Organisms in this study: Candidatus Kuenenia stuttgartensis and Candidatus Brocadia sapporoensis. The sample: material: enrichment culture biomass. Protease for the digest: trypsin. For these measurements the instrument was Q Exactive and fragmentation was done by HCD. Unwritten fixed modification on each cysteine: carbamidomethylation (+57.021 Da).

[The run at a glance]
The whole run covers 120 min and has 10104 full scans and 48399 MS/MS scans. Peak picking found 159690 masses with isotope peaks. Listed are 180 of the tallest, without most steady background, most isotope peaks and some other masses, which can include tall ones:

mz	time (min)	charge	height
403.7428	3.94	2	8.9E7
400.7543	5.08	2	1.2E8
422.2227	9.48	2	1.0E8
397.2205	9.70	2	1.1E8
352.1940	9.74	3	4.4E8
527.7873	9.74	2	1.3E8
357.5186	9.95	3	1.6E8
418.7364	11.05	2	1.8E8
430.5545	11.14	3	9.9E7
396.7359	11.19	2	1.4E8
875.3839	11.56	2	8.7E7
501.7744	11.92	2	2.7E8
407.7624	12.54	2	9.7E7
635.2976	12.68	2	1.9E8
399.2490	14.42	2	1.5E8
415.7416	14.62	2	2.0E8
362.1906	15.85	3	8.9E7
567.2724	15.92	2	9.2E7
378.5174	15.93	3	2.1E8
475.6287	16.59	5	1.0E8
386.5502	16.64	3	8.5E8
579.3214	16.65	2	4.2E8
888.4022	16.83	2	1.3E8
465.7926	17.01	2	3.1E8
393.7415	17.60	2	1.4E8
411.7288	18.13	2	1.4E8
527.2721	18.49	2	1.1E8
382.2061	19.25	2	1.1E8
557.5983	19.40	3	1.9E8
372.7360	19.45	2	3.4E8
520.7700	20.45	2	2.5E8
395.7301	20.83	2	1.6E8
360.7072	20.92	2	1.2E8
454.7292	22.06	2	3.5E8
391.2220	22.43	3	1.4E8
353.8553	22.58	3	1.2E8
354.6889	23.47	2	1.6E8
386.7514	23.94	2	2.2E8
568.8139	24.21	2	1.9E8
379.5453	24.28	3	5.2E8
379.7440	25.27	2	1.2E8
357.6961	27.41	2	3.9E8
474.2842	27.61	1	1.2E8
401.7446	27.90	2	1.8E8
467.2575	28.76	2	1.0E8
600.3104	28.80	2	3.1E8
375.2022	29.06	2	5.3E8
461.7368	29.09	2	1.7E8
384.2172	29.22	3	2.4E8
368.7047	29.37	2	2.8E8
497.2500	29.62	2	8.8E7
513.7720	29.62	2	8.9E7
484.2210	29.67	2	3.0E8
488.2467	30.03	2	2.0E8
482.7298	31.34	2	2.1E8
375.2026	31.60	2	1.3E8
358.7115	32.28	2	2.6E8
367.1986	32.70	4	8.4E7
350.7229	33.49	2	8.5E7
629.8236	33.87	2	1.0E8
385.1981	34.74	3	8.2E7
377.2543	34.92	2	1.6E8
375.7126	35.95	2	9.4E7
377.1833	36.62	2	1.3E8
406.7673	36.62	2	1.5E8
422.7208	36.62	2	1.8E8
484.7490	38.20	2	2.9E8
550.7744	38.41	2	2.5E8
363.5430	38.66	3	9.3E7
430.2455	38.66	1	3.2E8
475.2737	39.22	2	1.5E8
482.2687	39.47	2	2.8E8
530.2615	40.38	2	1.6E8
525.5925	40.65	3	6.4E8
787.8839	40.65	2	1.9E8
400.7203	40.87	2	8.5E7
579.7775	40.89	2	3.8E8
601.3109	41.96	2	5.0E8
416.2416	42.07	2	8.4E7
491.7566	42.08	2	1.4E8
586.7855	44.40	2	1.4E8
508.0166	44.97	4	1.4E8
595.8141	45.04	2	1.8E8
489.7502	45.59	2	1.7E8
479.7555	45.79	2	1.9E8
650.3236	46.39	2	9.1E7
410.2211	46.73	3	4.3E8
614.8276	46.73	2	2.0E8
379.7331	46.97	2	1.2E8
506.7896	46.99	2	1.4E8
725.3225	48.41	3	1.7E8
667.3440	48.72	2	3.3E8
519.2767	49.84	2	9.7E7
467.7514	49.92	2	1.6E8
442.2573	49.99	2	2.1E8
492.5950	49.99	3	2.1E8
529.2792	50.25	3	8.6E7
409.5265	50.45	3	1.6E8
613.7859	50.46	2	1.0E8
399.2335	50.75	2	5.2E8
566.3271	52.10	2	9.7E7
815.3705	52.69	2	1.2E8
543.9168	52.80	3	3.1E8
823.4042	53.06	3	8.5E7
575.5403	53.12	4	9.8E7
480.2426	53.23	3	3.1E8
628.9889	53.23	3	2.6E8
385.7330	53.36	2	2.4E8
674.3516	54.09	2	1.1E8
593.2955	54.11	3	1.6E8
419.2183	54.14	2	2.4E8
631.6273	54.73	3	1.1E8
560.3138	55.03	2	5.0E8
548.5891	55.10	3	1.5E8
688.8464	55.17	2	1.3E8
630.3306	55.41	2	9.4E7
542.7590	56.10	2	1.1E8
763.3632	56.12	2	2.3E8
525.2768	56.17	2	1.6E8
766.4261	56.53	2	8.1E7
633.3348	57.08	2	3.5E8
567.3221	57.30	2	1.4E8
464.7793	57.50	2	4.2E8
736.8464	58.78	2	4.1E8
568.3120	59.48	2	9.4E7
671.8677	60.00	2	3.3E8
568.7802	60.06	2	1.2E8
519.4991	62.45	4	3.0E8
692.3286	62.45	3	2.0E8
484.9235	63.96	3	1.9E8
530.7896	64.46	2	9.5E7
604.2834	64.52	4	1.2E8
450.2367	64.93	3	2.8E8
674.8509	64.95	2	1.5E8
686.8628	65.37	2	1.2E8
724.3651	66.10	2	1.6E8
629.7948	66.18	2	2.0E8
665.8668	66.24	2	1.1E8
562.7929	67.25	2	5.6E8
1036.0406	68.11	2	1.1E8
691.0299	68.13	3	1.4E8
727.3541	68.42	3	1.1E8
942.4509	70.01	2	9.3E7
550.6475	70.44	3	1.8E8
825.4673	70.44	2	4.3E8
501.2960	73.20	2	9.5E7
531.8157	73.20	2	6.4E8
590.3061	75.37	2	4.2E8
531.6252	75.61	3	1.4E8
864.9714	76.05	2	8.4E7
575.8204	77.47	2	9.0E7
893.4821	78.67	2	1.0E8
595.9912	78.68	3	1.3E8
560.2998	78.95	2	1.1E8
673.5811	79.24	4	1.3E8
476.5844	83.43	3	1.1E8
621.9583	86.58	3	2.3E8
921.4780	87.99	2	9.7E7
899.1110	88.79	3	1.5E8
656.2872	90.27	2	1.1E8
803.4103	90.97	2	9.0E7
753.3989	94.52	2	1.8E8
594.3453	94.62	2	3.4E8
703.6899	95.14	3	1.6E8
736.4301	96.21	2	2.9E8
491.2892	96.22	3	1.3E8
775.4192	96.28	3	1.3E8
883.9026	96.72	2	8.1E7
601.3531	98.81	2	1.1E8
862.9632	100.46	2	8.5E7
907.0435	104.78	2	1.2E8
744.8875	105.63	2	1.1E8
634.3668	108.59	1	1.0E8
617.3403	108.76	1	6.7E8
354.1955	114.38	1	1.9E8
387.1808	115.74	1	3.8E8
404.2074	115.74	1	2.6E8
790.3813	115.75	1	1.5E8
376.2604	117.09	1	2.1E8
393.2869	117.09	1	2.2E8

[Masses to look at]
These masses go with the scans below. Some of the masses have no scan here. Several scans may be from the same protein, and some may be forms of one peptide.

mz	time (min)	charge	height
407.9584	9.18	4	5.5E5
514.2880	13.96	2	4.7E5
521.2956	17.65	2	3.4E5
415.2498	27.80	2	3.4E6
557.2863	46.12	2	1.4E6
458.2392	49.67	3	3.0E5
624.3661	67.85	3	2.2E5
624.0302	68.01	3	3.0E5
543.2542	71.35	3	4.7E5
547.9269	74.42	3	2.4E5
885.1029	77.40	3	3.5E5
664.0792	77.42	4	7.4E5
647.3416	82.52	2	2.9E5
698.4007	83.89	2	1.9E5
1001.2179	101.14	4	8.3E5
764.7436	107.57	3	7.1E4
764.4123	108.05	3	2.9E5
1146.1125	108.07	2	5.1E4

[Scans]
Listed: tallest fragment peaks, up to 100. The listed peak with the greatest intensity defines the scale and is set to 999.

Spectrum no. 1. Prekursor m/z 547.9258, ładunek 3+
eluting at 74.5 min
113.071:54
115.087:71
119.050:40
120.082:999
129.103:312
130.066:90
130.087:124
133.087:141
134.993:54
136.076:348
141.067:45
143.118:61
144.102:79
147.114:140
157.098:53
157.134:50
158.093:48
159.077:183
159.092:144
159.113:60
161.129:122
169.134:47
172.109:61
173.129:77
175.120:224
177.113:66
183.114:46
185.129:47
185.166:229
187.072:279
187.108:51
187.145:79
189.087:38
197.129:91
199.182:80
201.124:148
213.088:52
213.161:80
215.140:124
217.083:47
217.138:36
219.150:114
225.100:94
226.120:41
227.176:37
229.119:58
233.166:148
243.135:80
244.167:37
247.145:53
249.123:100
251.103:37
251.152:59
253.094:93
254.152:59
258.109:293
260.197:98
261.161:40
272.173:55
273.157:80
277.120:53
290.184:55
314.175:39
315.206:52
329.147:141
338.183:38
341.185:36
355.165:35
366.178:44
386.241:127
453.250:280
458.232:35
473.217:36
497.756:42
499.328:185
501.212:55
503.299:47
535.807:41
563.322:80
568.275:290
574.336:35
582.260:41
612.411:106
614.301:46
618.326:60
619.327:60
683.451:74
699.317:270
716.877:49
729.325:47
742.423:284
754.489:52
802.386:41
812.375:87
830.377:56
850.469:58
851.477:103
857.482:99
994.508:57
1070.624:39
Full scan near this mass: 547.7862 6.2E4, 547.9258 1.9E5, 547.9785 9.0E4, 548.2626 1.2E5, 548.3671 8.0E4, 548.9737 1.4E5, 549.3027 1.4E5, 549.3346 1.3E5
Ions assigned: 290.18: y2 +TR(+14.02), 453.25: y3 +Y, 568.28: y4 +D, 699.32: y5 +M, 277.12: b2 +FE, 501.21: b4 +SH, 614.30: b5 +I, 729.33: b6 +D, 830.38: b7 +T, 172.11: y1-NH3, 272.17: y2-H2O, 273.16: y2-NH3, 249.12: a2, 473.22: a4, 338.18: int. SHI, 366.18: int. HID, 120.08: Imm-F, 136.08: Imm-Y
Proposed peptides:
- FESHIDTLMDYTR(+14.02) | toss-up
Source protein: Uncharacterized protein (KsCSTR_00850, Q1PV63, Kuenenia stuttgartiensis), if the peptide is right

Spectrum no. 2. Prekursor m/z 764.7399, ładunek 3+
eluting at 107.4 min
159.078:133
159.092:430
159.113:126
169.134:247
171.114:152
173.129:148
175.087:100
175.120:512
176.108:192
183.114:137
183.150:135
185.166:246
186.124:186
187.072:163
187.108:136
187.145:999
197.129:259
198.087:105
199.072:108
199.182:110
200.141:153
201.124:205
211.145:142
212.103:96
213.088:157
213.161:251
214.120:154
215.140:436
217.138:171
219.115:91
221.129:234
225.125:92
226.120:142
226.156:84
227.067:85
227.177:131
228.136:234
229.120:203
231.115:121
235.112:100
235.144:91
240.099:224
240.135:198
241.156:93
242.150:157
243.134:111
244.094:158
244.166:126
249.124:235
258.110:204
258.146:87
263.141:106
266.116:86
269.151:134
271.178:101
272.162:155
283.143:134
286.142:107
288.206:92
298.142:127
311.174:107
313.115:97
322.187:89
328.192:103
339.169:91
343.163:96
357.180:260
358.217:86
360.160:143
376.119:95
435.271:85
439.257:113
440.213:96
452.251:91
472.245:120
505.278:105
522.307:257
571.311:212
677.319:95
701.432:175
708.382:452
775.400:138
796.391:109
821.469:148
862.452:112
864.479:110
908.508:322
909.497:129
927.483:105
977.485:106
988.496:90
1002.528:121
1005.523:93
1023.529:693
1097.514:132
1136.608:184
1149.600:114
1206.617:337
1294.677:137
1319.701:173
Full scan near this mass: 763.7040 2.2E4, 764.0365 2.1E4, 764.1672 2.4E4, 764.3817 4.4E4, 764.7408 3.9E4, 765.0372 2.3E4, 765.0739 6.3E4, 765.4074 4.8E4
Ions assigned: 175.12: y1 +R, 288.21: y2 +L, 435.27: y3 +F, 522.31: y4 +S, 708.38: y5 +W, 821.47: y6 +I, 908.51: y7 +S, 1023.53: y8 +N(+0.98), 1136.61: y9 +L, 1294.68: y11 +GT, 215.14: b2 +TI, 472.25: b4 +EQ, 571.31: b5 +V, 927.48: b8 +LQD, 271.18: y2-NH3, 505.28: y4-NH3, 1005.52: y8-H2O, 796.39: y14-NH3++, 197.13: b2-H2O, 187.15: a2, 244.09: int. DAG, 272.16: int. GTL, 339.17: int. EQV-H2O, 357.18: int. EQV, 159.09: Imm-W
Proposed peptides:
- TIEQVLQDAGTLN(+0.98)SIWSFLR | near certain
Source protein: Uncharacterized protein (KsCSTR_00850, Q1PV63, Kuenenia stuttgartiensis)

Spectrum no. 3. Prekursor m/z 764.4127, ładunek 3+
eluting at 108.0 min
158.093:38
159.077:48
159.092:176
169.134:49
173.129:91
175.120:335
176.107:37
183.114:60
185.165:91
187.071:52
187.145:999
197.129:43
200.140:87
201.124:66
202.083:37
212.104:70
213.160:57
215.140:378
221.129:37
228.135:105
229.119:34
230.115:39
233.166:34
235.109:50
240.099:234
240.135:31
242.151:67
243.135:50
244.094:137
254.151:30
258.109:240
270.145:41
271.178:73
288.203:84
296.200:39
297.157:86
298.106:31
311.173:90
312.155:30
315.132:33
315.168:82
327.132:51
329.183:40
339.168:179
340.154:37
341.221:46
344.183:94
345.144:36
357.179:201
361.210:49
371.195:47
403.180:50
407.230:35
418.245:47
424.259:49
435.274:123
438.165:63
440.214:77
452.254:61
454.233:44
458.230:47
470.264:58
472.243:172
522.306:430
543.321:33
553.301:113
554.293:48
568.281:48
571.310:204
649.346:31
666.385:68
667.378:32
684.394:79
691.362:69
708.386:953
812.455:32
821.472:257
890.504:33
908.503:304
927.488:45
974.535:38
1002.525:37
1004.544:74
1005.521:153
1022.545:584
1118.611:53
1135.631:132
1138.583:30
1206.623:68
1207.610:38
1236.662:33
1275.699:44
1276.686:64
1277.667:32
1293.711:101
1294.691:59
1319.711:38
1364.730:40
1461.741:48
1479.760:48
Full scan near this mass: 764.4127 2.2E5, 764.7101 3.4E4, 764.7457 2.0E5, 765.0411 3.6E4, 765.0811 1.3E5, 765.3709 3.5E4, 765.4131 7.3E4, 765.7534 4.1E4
Compared with scan 2, this peptide measures about 0.98 Da lighter. Recurring here: that scan's b8, y1, y2, y3, y4, y5, y6 and y7. Moved by the same mass: scan 2's y8 to 1022.55, y9 to 1135.63, y11 to 1293.71.
Ions assigned: 175.12: y1 +R, 288.20: y2 +L, 435.27: y3 +F, 522.31: y4 +S, 708.39: y5 +W, 821.47: y6 +I, 908.50: y7 +S, 1022.55: y8 +N, 1135.63: y9 +L, 1293.71: y11 +GT, 1364.73: y12 +A, 1479.76: y13 +D, 215.14: b2 +TI, 344.18: b3 +E, 472.24: b4 +Q, 571.31: b5 +V, 684.39: b6 +L, 812.46: b7 +Q, 927.49: b8 +D, 158.09: y1-NH3, 271.18: y2-NH3, 418.25: y3-NH3, 691.36: y5-NH3, 1004.54: y8-H2O, 1005.52: y8-NH3, 1118.61: y9-NH3, 1275.70: y11-H2O, 1276.69: y11-NH3, 1461.74: y13-H2O, 197.13: b2-H2O, 454.23: b4-H2O, 553.30: b5-H2O, 666.39: b6-H2O, 1138.58: b11-H2O, 187.15: a2, 159.08: int. GT, 173.13: int. SI-CO, 183.11: int. SI-H2O, 185.17: int. VL-CO, 187.07: int. DA, 200.14: int. QV-CO, 201.12: int. SI, 202.08: int. NS, 212.10: int. AGT-H2O, 213.16: int. VL, 228.14: int. QV, 230.12: int. AGT, 235.11: int. SF, 240.10: int. EQ-H2O, 242.15: int. LQ, 243.14: int. IE, 244.09: int. QD, 258.11: int. EQ, 297.16: int. LNS-H2O, 311.17: int. TLN-H2O, 315.13: int. QDA, 315.17: int. LNS, 329.18: int. TLN, 339.17: int. EQV-H2O, 341.22: int. QVL, 345.14: int. DAGT, 357.18: int. EQV, 371.20: int. IEQ, 470.26: int. IEQV, 159.09: Imm-W
Proposed peptides:
- TIEQVLQDAGTLNSIWSFLR | near certain
Source protein: Uncharacterized protein (KsCSTR_00850, Q1PV63, Kuenenia stuttgartiensis)

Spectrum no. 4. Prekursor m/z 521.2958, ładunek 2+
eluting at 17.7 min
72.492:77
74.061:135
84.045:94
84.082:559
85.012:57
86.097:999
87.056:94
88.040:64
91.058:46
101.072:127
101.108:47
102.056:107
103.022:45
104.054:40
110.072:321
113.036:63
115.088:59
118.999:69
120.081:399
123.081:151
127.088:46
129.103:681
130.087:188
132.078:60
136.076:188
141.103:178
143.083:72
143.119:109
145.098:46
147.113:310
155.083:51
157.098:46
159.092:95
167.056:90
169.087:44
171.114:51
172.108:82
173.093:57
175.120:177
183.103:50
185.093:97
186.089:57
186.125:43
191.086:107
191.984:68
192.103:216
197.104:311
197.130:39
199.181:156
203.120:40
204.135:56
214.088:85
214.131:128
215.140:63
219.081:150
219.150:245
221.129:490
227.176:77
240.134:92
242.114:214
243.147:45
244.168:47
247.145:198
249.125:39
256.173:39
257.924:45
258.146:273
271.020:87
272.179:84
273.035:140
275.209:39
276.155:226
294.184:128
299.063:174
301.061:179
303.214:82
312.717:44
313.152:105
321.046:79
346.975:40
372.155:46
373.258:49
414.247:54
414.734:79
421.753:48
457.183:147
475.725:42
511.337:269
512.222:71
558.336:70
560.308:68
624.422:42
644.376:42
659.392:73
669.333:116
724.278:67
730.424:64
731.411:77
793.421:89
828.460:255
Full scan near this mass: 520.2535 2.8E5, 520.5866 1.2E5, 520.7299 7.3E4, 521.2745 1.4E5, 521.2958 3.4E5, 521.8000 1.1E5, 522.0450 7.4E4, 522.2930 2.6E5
Ions assigned: 373.26: y3 +IAR(+14.02), 644.38: y6 +AAE, 731.41: y7 +S, 828.46: y8 +P, 414.73: y8++, 214.13: b2 +GR, 669.33: b7, 172.11: y1-NH3, 243.15: y2-NH3, 197.10: b2-NH3, 84.05: Imm-E-H2O, 86.10: Imm-L/I, 102.06: Imm-E
Proposed peptides:
- GRPSAAEIAR(+14.02) | long shot
Source protein: Uncharacterized protein (KsCSTR_00850, Q1PV63, Kuenenia stuttgartiensis), if the peptide is right

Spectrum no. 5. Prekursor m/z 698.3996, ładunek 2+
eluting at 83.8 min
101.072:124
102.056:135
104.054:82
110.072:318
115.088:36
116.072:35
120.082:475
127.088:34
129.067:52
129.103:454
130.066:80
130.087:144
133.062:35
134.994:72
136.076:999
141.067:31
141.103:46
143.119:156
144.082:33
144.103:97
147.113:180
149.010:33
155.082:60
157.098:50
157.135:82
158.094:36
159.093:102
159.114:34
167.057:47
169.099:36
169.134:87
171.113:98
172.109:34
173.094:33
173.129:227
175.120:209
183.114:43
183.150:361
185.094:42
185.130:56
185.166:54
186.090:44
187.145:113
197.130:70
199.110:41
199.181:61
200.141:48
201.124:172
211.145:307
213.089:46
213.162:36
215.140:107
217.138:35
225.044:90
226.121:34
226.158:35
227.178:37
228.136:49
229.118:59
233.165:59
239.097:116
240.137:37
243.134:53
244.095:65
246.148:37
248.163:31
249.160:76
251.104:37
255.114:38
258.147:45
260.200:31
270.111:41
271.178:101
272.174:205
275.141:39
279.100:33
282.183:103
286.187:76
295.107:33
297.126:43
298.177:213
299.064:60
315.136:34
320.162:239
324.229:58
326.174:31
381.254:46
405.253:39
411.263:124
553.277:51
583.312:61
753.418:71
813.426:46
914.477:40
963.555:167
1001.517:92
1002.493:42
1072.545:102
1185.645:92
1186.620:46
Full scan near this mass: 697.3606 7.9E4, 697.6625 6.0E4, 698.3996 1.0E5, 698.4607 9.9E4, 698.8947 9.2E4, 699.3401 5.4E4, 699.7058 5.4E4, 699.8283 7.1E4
Ions assigned: 147.11: y1 +K, 248.16: y2 +T, 583.31: y5 +STF, 753.42: y7 +AV, 963.56: y9 +PI, 157.10: b2 +VG, 320.16: b3 +Y, 130.09: y1-NH3, 129.10: a2, 240.14: int. AVS-H2O, 258.15: int. AVS, 282.18: int. PIA, 324.23: int. IPI, 381.25: int. PIAV, 120.08: Imm-F, 136.08: Imm-Y
Proposed peptides:
- VGYIPIAVSTFTK | near certain
Source protein: Binding protein (KsCSTR_04430, Q1Q0D8, Kuenenia stuttgartiensis)

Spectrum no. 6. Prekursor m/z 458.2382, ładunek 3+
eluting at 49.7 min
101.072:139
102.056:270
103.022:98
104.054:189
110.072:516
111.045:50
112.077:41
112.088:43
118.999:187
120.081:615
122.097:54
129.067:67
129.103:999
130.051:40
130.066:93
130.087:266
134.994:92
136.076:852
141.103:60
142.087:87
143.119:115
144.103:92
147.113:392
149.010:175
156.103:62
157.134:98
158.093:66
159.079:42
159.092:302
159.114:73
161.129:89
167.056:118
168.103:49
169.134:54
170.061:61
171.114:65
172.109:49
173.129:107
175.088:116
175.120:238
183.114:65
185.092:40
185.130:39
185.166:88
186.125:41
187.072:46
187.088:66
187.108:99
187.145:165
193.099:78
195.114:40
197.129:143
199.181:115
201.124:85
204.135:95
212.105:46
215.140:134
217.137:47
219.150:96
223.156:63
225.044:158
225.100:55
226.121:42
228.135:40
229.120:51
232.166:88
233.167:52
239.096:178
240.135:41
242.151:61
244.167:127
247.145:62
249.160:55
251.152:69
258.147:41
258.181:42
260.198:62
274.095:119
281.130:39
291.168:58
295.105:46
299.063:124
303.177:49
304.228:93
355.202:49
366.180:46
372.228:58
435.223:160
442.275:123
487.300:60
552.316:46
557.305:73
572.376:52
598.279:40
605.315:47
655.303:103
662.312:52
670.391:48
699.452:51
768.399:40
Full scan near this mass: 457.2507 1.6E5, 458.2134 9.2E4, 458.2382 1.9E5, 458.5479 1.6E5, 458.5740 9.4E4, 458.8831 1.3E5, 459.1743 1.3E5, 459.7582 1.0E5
Ions assigned: 147.11: y1 +K, 204.14: y2 +G, 291.17: y3 +S, 435.22: y5 +SG, 598.28: y6 +Y, 655.30: y7 +G, 768.40: y8 +L, 605.32: b5, 129.10: y1-H2O, 130.09: y1-NH3, 186.13: y2-H2O, 187.11: y2-NH3, 104.05: Imm-M, 136.08: Imm-Y
Proposed peptides:
- MKITMLGYSGSGK | near certain
Source protein: Uncharacterized protein (KsCSTR_00850, Q1PV63, Kuenenia stuttgartiensis)

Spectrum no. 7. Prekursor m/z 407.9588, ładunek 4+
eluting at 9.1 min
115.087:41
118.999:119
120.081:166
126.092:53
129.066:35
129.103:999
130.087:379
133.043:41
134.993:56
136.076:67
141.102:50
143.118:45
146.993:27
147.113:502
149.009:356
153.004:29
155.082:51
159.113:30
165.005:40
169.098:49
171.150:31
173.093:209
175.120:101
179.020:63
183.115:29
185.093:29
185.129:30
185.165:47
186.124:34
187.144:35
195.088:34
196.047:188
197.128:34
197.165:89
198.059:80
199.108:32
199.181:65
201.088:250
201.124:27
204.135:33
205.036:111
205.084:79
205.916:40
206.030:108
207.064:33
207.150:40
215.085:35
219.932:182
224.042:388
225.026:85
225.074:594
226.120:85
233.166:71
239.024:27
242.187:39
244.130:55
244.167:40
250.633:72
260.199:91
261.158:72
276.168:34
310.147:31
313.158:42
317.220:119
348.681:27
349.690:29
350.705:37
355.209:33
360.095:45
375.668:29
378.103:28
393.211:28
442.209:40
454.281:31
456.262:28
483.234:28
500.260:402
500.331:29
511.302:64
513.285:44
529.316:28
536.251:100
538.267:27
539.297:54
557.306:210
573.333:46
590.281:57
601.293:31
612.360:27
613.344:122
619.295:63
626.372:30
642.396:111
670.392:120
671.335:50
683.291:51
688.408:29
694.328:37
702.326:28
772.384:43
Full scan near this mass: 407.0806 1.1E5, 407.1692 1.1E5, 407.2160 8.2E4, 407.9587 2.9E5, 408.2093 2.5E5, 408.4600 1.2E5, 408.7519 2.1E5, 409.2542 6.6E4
Ions assigned: 147.11: y1 +K, 204.14: y2 +G, 317.22: y3 +L, 159.11: y3++, 454.28: y4 +H, 671.34: b5, 129.10: y1-H2O, 130.09: y1-NH3, 186.12: y2-H2O
Proposed peptides:
- WQRAESGM(+15.99)GRHLGK | toss-up
Source protein: Helix-hairpin-helix DNA-binding motif class 1 domain-containing protein (BIY37_08310, A0A1V6LZ70, Candidatus Brocadia), if the peptide is right

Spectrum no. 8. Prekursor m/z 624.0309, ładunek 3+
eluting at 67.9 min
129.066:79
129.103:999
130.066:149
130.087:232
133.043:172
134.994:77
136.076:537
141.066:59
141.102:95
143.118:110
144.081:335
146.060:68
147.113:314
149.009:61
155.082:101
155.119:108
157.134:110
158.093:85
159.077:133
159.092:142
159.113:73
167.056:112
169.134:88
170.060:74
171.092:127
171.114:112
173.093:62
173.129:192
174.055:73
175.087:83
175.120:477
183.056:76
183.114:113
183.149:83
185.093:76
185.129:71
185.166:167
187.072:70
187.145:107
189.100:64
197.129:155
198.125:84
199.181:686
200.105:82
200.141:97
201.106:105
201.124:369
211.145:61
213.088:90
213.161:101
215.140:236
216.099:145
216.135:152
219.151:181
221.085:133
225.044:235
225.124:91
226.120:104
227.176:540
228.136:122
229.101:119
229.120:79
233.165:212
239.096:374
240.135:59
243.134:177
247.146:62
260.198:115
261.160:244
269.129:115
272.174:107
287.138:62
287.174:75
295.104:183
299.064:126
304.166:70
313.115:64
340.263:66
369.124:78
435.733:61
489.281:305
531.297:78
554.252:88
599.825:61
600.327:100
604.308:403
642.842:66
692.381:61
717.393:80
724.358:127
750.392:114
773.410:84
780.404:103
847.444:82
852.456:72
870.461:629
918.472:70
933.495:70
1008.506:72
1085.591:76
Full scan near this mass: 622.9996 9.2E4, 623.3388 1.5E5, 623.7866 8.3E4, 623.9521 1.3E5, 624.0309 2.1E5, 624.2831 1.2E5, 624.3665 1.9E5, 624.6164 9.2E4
Ions assigned: 147.11: y1 +K, 159.11: y3++ +AV, 773.41: y7, 870.46: y8 +P, 435.73: y8++, 1085.59: y10 +SK, 642.84: y13++ +GAA, 692.38: y14++ +V, 227.18: b2 +LL, 340.26: b3 +L, 129.10: y1-H2O, 130.09: y1-NH3, 852.46: y8-H2O, 199.18: a2
Proposed peptides:
- LLLFVGAASKPPTEEAVK | near certain
Source protein: Binding protein (KsCSTR_04430, Q1Q0D8, Kuenenia stuttgartiensis)

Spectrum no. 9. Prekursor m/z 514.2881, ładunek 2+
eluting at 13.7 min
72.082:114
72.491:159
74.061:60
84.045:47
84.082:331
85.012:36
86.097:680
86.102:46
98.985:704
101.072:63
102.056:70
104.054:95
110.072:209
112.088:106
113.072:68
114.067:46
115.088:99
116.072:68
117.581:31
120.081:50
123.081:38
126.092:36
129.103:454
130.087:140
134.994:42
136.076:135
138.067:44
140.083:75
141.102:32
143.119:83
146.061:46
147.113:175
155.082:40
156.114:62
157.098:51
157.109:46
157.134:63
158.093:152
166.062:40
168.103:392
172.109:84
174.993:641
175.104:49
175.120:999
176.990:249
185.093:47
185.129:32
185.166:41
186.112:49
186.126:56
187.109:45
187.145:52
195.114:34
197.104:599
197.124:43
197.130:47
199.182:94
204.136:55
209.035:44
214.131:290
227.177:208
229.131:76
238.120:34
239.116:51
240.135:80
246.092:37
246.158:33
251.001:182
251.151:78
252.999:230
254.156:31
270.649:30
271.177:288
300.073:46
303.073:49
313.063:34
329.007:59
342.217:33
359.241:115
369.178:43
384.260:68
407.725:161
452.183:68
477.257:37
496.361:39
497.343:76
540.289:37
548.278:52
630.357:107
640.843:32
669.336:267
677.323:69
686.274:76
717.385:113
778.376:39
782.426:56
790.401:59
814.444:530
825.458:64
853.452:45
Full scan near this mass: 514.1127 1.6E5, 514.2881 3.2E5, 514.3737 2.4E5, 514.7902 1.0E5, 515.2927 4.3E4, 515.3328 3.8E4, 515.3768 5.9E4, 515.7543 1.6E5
Ions assigned: 175.12: y1 +R, 246.16: y2 +A, 359.24: y3 +I, 630.36: y6 +AAE, 717.39: y7 +S, 814.44: y8 +P, 407.73: y8++, 214.13: b2 +GR, 540.29: b6, 270.65: b6++, 669.34: b7 +E, 782.43: b8 +I, 853.45: b9 +A, 157.11: y1-H2O, 158.09: y1-NH3, 229.13: y2-NH3, 342.22: y3-NH3, 477.26: y9-NH3++, 197.10: b2-NH3, 825.46: a9, 84.05: Imm-E-H2O, 86.10: Imm-L/I, 102.06: Imm-E, 112.09: Imm-R-NH3
Proposed peptides:
- GRPSAAEIAR | near certain
Source protein: Uncharacterized protein (KsCSTR_00850, Q1PV63, Kuenenia stuttgartiensis)

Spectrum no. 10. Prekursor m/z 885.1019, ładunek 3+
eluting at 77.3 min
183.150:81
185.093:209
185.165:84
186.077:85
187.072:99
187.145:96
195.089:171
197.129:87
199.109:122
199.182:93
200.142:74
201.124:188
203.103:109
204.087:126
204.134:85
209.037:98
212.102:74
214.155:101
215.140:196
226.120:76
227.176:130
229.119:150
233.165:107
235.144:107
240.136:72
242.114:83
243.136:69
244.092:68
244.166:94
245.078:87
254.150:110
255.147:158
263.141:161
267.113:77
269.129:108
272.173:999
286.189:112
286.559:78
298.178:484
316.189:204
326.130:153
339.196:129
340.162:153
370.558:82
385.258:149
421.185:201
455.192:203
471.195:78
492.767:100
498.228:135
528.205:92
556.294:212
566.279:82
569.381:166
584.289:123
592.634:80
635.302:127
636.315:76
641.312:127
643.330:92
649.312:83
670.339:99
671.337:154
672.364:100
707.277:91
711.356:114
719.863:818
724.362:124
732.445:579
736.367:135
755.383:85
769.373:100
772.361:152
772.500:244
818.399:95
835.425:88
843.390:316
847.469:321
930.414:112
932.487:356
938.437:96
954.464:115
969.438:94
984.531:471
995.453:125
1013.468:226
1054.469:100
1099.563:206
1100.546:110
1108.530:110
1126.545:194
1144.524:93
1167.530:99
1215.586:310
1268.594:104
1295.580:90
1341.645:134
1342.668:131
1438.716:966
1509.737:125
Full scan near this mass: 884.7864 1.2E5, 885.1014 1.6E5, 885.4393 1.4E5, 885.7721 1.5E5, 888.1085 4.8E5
Ions assigned: 272.17: y2 +PR, 385.26: y3 +I, 569.38: y5 +AL, 732.45: y6 +Y, 847.47: y7 +D, 984.53: y8 +H, 492.77: y8++, 1099.56: y9 +D, 1341.65: y12 +GNA, 671.34: y12++, 1438.72: y13 +P, 719.86: y13++, 1509.74: y14 +A, 755.38: y14++, 203.10: b2 +TT, 316.19: b3 +L, 584.29: b5 +MH, 641.31: b6 +G, 772.36: b7 +M, 843.39: b8 +A, 930.41: b9 +S, 1215.59: b12 +TLA, 255.15: y2-NH3, 711.36: y13-NH3++, 932.49: y18-H2O++, 185.09: b2-H2O, 298.18: b3-H2O, 566.28: b5-H2O, 1013.47: b10-H2O, 1126.55: b11-H2O, 769.37: b16-NH3++, 556.29: a5, 187.07: int. AD, 187.15: int. TL-CO, 195.09: int. HG, 197.13: int. TL-H2O, 199.18: int. LI-CO, 215.14: int. TL, 226.12: int. APG, 227.18: int. LI, 326.13: int. MHG, 340.16: int. APGN, 455.19: int. PGNAD
Proposed peptides:
- TTLMHGMASTLAPGNADHDYALIPR | near certain
Source protein: Uncharacterized protein (KsCSTR_00850, Q1PV63, Kuenenia stuttgartiensis)

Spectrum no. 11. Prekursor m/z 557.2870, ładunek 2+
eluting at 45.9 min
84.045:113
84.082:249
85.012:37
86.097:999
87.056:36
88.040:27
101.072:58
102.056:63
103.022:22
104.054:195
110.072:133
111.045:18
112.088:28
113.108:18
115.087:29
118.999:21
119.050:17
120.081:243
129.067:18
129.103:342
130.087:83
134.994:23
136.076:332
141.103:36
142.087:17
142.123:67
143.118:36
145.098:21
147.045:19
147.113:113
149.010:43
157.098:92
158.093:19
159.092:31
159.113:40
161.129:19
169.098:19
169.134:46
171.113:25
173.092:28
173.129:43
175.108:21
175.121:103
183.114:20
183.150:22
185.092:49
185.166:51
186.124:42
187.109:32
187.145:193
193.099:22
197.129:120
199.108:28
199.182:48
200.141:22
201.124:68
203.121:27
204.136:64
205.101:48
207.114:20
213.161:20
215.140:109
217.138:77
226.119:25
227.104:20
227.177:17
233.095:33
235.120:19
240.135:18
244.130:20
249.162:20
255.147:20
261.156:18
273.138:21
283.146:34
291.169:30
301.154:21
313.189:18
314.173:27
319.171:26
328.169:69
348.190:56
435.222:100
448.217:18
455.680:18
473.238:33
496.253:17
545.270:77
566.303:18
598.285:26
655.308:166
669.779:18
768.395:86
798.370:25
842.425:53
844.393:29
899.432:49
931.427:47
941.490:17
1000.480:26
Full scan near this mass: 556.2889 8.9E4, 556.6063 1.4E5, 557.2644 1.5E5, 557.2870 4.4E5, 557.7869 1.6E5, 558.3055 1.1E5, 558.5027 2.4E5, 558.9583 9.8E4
Relative to scan 6, the neutral mass is about 259.13 Da lighter. The peaks in common include that scan's y1, y2, y3, y5, y6, y7 and y8.
Ions assigned: 147.11: y1 +K, 204.14: y2 +G, 291.17: y3 +S, 348.19: y4 +G, 435.22: y5 +S, 598.29: y6 +Y, 655.31: y7 +G, 768.40: y8 +L, 899.43: y9 +M, 1000.48: y10 +T, 215.14: b2 +IT, 129.10: y1-H2O, 130.09: y1-NH3, 186.12: y2-H2O, 187.11: y2-NH3, 197.13: b2-H2O, 328.17: b3-H2O, 187.15: a2, 143.12: int. LG-CO, 171.11: int. LG, 205.10: int. TM-CO, 233.10: int. TM, 84.08: Imm-K-NH3, 86.10: Imm-L/I, 104.05: Imm-M, 136.08: Imm-Y
Proposed peptides:
- ITMLGYSGSGK | near certain
Source protein: Uncharacterized protein (KsCSTR_00850, Q1PV63, Kuenenia stuttgartiensis)

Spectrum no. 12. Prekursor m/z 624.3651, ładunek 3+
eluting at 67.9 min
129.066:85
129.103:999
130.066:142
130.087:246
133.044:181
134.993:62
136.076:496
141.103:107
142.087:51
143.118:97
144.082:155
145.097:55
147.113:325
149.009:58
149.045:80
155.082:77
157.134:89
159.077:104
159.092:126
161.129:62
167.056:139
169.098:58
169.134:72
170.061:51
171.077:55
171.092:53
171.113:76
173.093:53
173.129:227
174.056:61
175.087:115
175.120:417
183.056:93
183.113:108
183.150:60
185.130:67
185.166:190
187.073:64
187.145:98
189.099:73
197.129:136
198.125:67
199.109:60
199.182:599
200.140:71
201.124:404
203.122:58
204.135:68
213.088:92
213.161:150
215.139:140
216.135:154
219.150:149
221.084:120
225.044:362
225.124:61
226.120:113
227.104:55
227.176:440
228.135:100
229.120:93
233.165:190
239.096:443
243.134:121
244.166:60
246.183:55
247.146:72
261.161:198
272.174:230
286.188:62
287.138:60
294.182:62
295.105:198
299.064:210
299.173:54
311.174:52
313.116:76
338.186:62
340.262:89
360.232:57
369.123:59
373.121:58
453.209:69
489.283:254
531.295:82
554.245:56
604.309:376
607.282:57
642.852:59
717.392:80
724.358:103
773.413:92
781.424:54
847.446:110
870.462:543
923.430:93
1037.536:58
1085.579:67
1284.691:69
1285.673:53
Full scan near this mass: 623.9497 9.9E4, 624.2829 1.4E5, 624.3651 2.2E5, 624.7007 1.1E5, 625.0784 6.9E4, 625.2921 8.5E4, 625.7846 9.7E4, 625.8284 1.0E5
Ions assigned: 147.11: y1 +K, 246.18: y2 +V, 773.41: y7, 870.46: y8 +P, 1085.58: y10 +SK, 1284.69: y13 +GAA, 642.85: y13++, 227.18: b2 +LL, 340.26: b3 +L, 129.10: y1-H2O, 130.09: y1-NH3, 199.18: a2
Proposed peptides:
- LLLFVGAASKPPTEEAVK with an M+1 precursor | very likely
Source protein: Binding protein (KsCSTR_04430, Q1Q0D8, Kuenenia stuttgartiensis)

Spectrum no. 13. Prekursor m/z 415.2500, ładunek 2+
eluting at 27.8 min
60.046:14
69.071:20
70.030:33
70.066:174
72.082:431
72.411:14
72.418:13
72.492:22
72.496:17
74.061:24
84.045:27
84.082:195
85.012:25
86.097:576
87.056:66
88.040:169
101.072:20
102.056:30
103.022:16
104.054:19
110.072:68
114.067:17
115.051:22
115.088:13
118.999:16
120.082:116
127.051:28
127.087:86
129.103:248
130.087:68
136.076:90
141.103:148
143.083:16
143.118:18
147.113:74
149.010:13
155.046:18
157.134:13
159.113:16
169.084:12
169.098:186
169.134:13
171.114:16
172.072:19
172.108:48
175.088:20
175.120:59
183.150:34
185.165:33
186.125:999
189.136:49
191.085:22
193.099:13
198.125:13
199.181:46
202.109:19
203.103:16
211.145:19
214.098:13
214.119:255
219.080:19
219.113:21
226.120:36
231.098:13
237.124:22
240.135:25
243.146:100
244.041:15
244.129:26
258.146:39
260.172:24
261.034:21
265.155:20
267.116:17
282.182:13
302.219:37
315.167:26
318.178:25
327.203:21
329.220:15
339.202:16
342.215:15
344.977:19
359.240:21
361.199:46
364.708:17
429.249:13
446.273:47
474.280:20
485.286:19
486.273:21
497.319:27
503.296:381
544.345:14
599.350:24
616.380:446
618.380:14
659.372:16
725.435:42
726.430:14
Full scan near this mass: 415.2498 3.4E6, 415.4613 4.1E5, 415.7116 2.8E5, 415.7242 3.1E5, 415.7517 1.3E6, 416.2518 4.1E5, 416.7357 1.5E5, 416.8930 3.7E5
Ions assigned: 147.11: y1 +K, 446.27: y3 +LW, 503.30: y4 +G, 616.38: y5 +I, 143.08: b2 +AA, 214.12: b3 +A, 327.20: b4 +I, 129.10: y1-H2O, 130.09: y1-NH3, 429.25: y3-NH3, 485.29: y4-H2O, 486.27: y4-NH3, 599.35: y5-NH3, 115.09: a2, 186.13: a3, 143.12: int. IG-CO, 171.11: int. IG, 84.08: Imm-K-NH3, 86.10: Imm-L/I
Proposed peptides:
- AAAIGLWK | toss-up
Source protein: Cobalt-precorrin-5B C(1)-methyltransferase (cbiD, Q1Q3S3, Kuenenia stuttgartiensis), if the peptide is right

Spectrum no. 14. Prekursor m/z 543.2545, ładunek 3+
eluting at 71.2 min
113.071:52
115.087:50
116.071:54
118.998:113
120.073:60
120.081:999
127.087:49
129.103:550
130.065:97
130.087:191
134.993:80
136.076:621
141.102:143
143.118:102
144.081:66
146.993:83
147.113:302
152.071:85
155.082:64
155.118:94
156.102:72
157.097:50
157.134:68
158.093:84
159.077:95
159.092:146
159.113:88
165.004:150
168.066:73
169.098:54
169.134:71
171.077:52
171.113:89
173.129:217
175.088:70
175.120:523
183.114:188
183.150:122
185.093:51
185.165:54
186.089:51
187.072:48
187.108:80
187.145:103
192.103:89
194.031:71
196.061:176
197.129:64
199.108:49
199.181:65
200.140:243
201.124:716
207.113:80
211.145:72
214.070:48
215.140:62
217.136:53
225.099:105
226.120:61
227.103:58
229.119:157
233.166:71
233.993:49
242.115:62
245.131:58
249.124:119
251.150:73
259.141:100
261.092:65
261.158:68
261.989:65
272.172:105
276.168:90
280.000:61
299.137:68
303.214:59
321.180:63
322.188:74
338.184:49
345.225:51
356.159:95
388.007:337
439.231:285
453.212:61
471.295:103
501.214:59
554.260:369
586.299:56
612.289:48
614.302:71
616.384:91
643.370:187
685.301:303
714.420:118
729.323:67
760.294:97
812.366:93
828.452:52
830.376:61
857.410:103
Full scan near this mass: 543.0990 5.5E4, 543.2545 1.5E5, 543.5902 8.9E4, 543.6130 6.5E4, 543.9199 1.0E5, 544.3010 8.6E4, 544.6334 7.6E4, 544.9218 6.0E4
Ions assigned: 175.12: y1 +R, 276.17: y2 +T, 439.23: y3 +Y, 554.26: y4 +D, 685.30: y5 +M, 501.21: b4, 614.30: b5 +I, 729.32: b6 +D, 830.38: b7 +T, 158.09: y1-NH3, 259.14: y2-NH3, 356.16: b6-H2O++, 812.37: b7-H2O, 249.12: a2, 586.30: a5, 338.18: int. SHI, 453.21: int. SHID, 120.08: Imm-F, 136.08: Imm-Y
Proposed peptides:
- FESHIDTLMDYTR | near certain
Source protein: Uncharacterized protein (KsCSTR_00850, Q1PV63, Kuenenia stuttgartiensis)

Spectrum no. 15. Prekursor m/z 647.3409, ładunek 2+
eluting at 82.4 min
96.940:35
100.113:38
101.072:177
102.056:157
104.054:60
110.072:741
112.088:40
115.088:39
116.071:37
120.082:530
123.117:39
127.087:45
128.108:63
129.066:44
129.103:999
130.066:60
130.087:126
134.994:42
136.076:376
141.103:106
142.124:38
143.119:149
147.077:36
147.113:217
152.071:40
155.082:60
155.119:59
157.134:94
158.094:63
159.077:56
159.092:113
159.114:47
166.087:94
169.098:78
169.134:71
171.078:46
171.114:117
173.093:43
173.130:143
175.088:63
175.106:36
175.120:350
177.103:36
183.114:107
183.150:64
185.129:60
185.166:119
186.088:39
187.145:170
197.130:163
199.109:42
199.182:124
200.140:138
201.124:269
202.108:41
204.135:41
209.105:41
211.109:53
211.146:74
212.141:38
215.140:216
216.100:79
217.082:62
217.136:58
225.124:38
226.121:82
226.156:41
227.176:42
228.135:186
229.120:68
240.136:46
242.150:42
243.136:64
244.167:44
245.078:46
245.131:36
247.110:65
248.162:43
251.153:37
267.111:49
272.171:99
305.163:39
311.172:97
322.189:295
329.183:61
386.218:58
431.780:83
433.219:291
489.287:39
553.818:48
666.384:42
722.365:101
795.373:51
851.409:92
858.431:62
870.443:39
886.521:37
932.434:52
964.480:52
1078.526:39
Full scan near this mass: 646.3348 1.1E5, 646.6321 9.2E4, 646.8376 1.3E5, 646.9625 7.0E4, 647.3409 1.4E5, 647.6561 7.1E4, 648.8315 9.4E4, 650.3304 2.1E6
Ions assigned: 175.12: y1 +R, 322.19: y2 +F, 722.37: y5 +WVD, 851.41: y6 +E, 215.14: b2 +IT, 329.18: b3 +N, 158.09: y1-NH3, 305.16: y2-NH3, 197.13: b2-H2O, 311.17: b3-H2O, 187.15: a2, 102.06: Imm-E, 112.09: Imm-R-NH3, 120.08: Imm-F, 159.09: Imm-W
Proposed peptides:
- ITNIEWVDFR with an M+1 precursor | near certain
Source protein: Uncharacterized protein (KsCSTR_00850, Q1PV63, Kuenenia stuttgartiensis)

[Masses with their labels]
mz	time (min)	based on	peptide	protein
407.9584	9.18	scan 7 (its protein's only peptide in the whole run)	WQRAESGM(+15.99)GRHLGK (only a guess)	Helix-hairpin-helix DNA-binding motif class 1 domain-containing protein (A0A1V6LZ70), if the peptide is right (rests on one peptide)
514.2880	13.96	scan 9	GRPSAAEIAR	Uncharacterized protein (Q1PV63)
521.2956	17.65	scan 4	GRPSAAEIAR(+14.02) (only a guess)	Uncharacterized protein (Q1PV63), if the peptide is right
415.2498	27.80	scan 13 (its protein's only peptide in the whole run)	AAAIGLWK (only a guess)	cbiD, if the peptide is right (rests on one peptide)
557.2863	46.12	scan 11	ITMLGYSGSGK	Uncharacterized protein (Q1PV63)
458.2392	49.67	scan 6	MKITMLGYSGSGK	Uncharacterized protein (Q1PV63)
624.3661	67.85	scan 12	LLLFVGAASKPPTEEAVK with an M+1 precursor	Binding protein (Q1Q0D8)
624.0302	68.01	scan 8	LLLFVGAASKPPTEEAVK	Binding protein (Q1Q0D8)
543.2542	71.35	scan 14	FESHIDTLMDYTR	Uncharacterized protein (Q1PV63)
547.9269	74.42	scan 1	FESHIDTLMDYTR(+14.02) (only a guess)	Uncharacterized protein (Q1PV63), if the peptide is right
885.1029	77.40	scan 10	TTLMHGMASTLAPGNADHDYALIPR	Uncharacterized protein (Q1PV63)
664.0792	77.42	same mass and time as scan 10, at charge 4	TTLMHGMASTLAPGNADHDYALIPR	Uncharacterized protein (Q1PV63)
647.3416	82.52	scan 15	ITNIEWVDFR with an M+1 precursor	Uncharacterized protein (Q1PV63)
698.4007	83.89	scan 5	VGYIPIAVSTFTK	Binding protein (Q1Q0D8)
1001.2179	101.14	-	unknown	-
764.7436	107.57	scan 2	TIEQVLQDAGTLN(+0.98)SIWSFLR	Uncharacterized protein (Q1PV63)
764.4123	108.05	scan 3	TIEQVLQDAGTLNSIWSFLR	Uncharacterized protein (Q1PV63)
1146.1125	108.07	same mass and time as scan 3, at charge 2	TIEQVLQDAGTLNSIWSFLR	Uncharacterized protein (Q1PV63)

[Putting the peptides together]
- Scans 2, 3, 6, 9, 10, 11, 14 and 15: 7 peptides of Uncharacterized protein (KsCSTR_00850, Q1PV63, Kuenenia stuttgartiensis). These scans cover residues 1-38, 91-100, 296-325 and 341-353 of its 360 residues. Scans 1 and 4 may belong here too.
- Scans 5, 8 and 12: 2 peptides of Binding protein (KsCSTR_04430, Q1Q0D8, Kuenenia stuttgartiensis). These scans cover residues 31-48 and 219-231 of its 287 residues.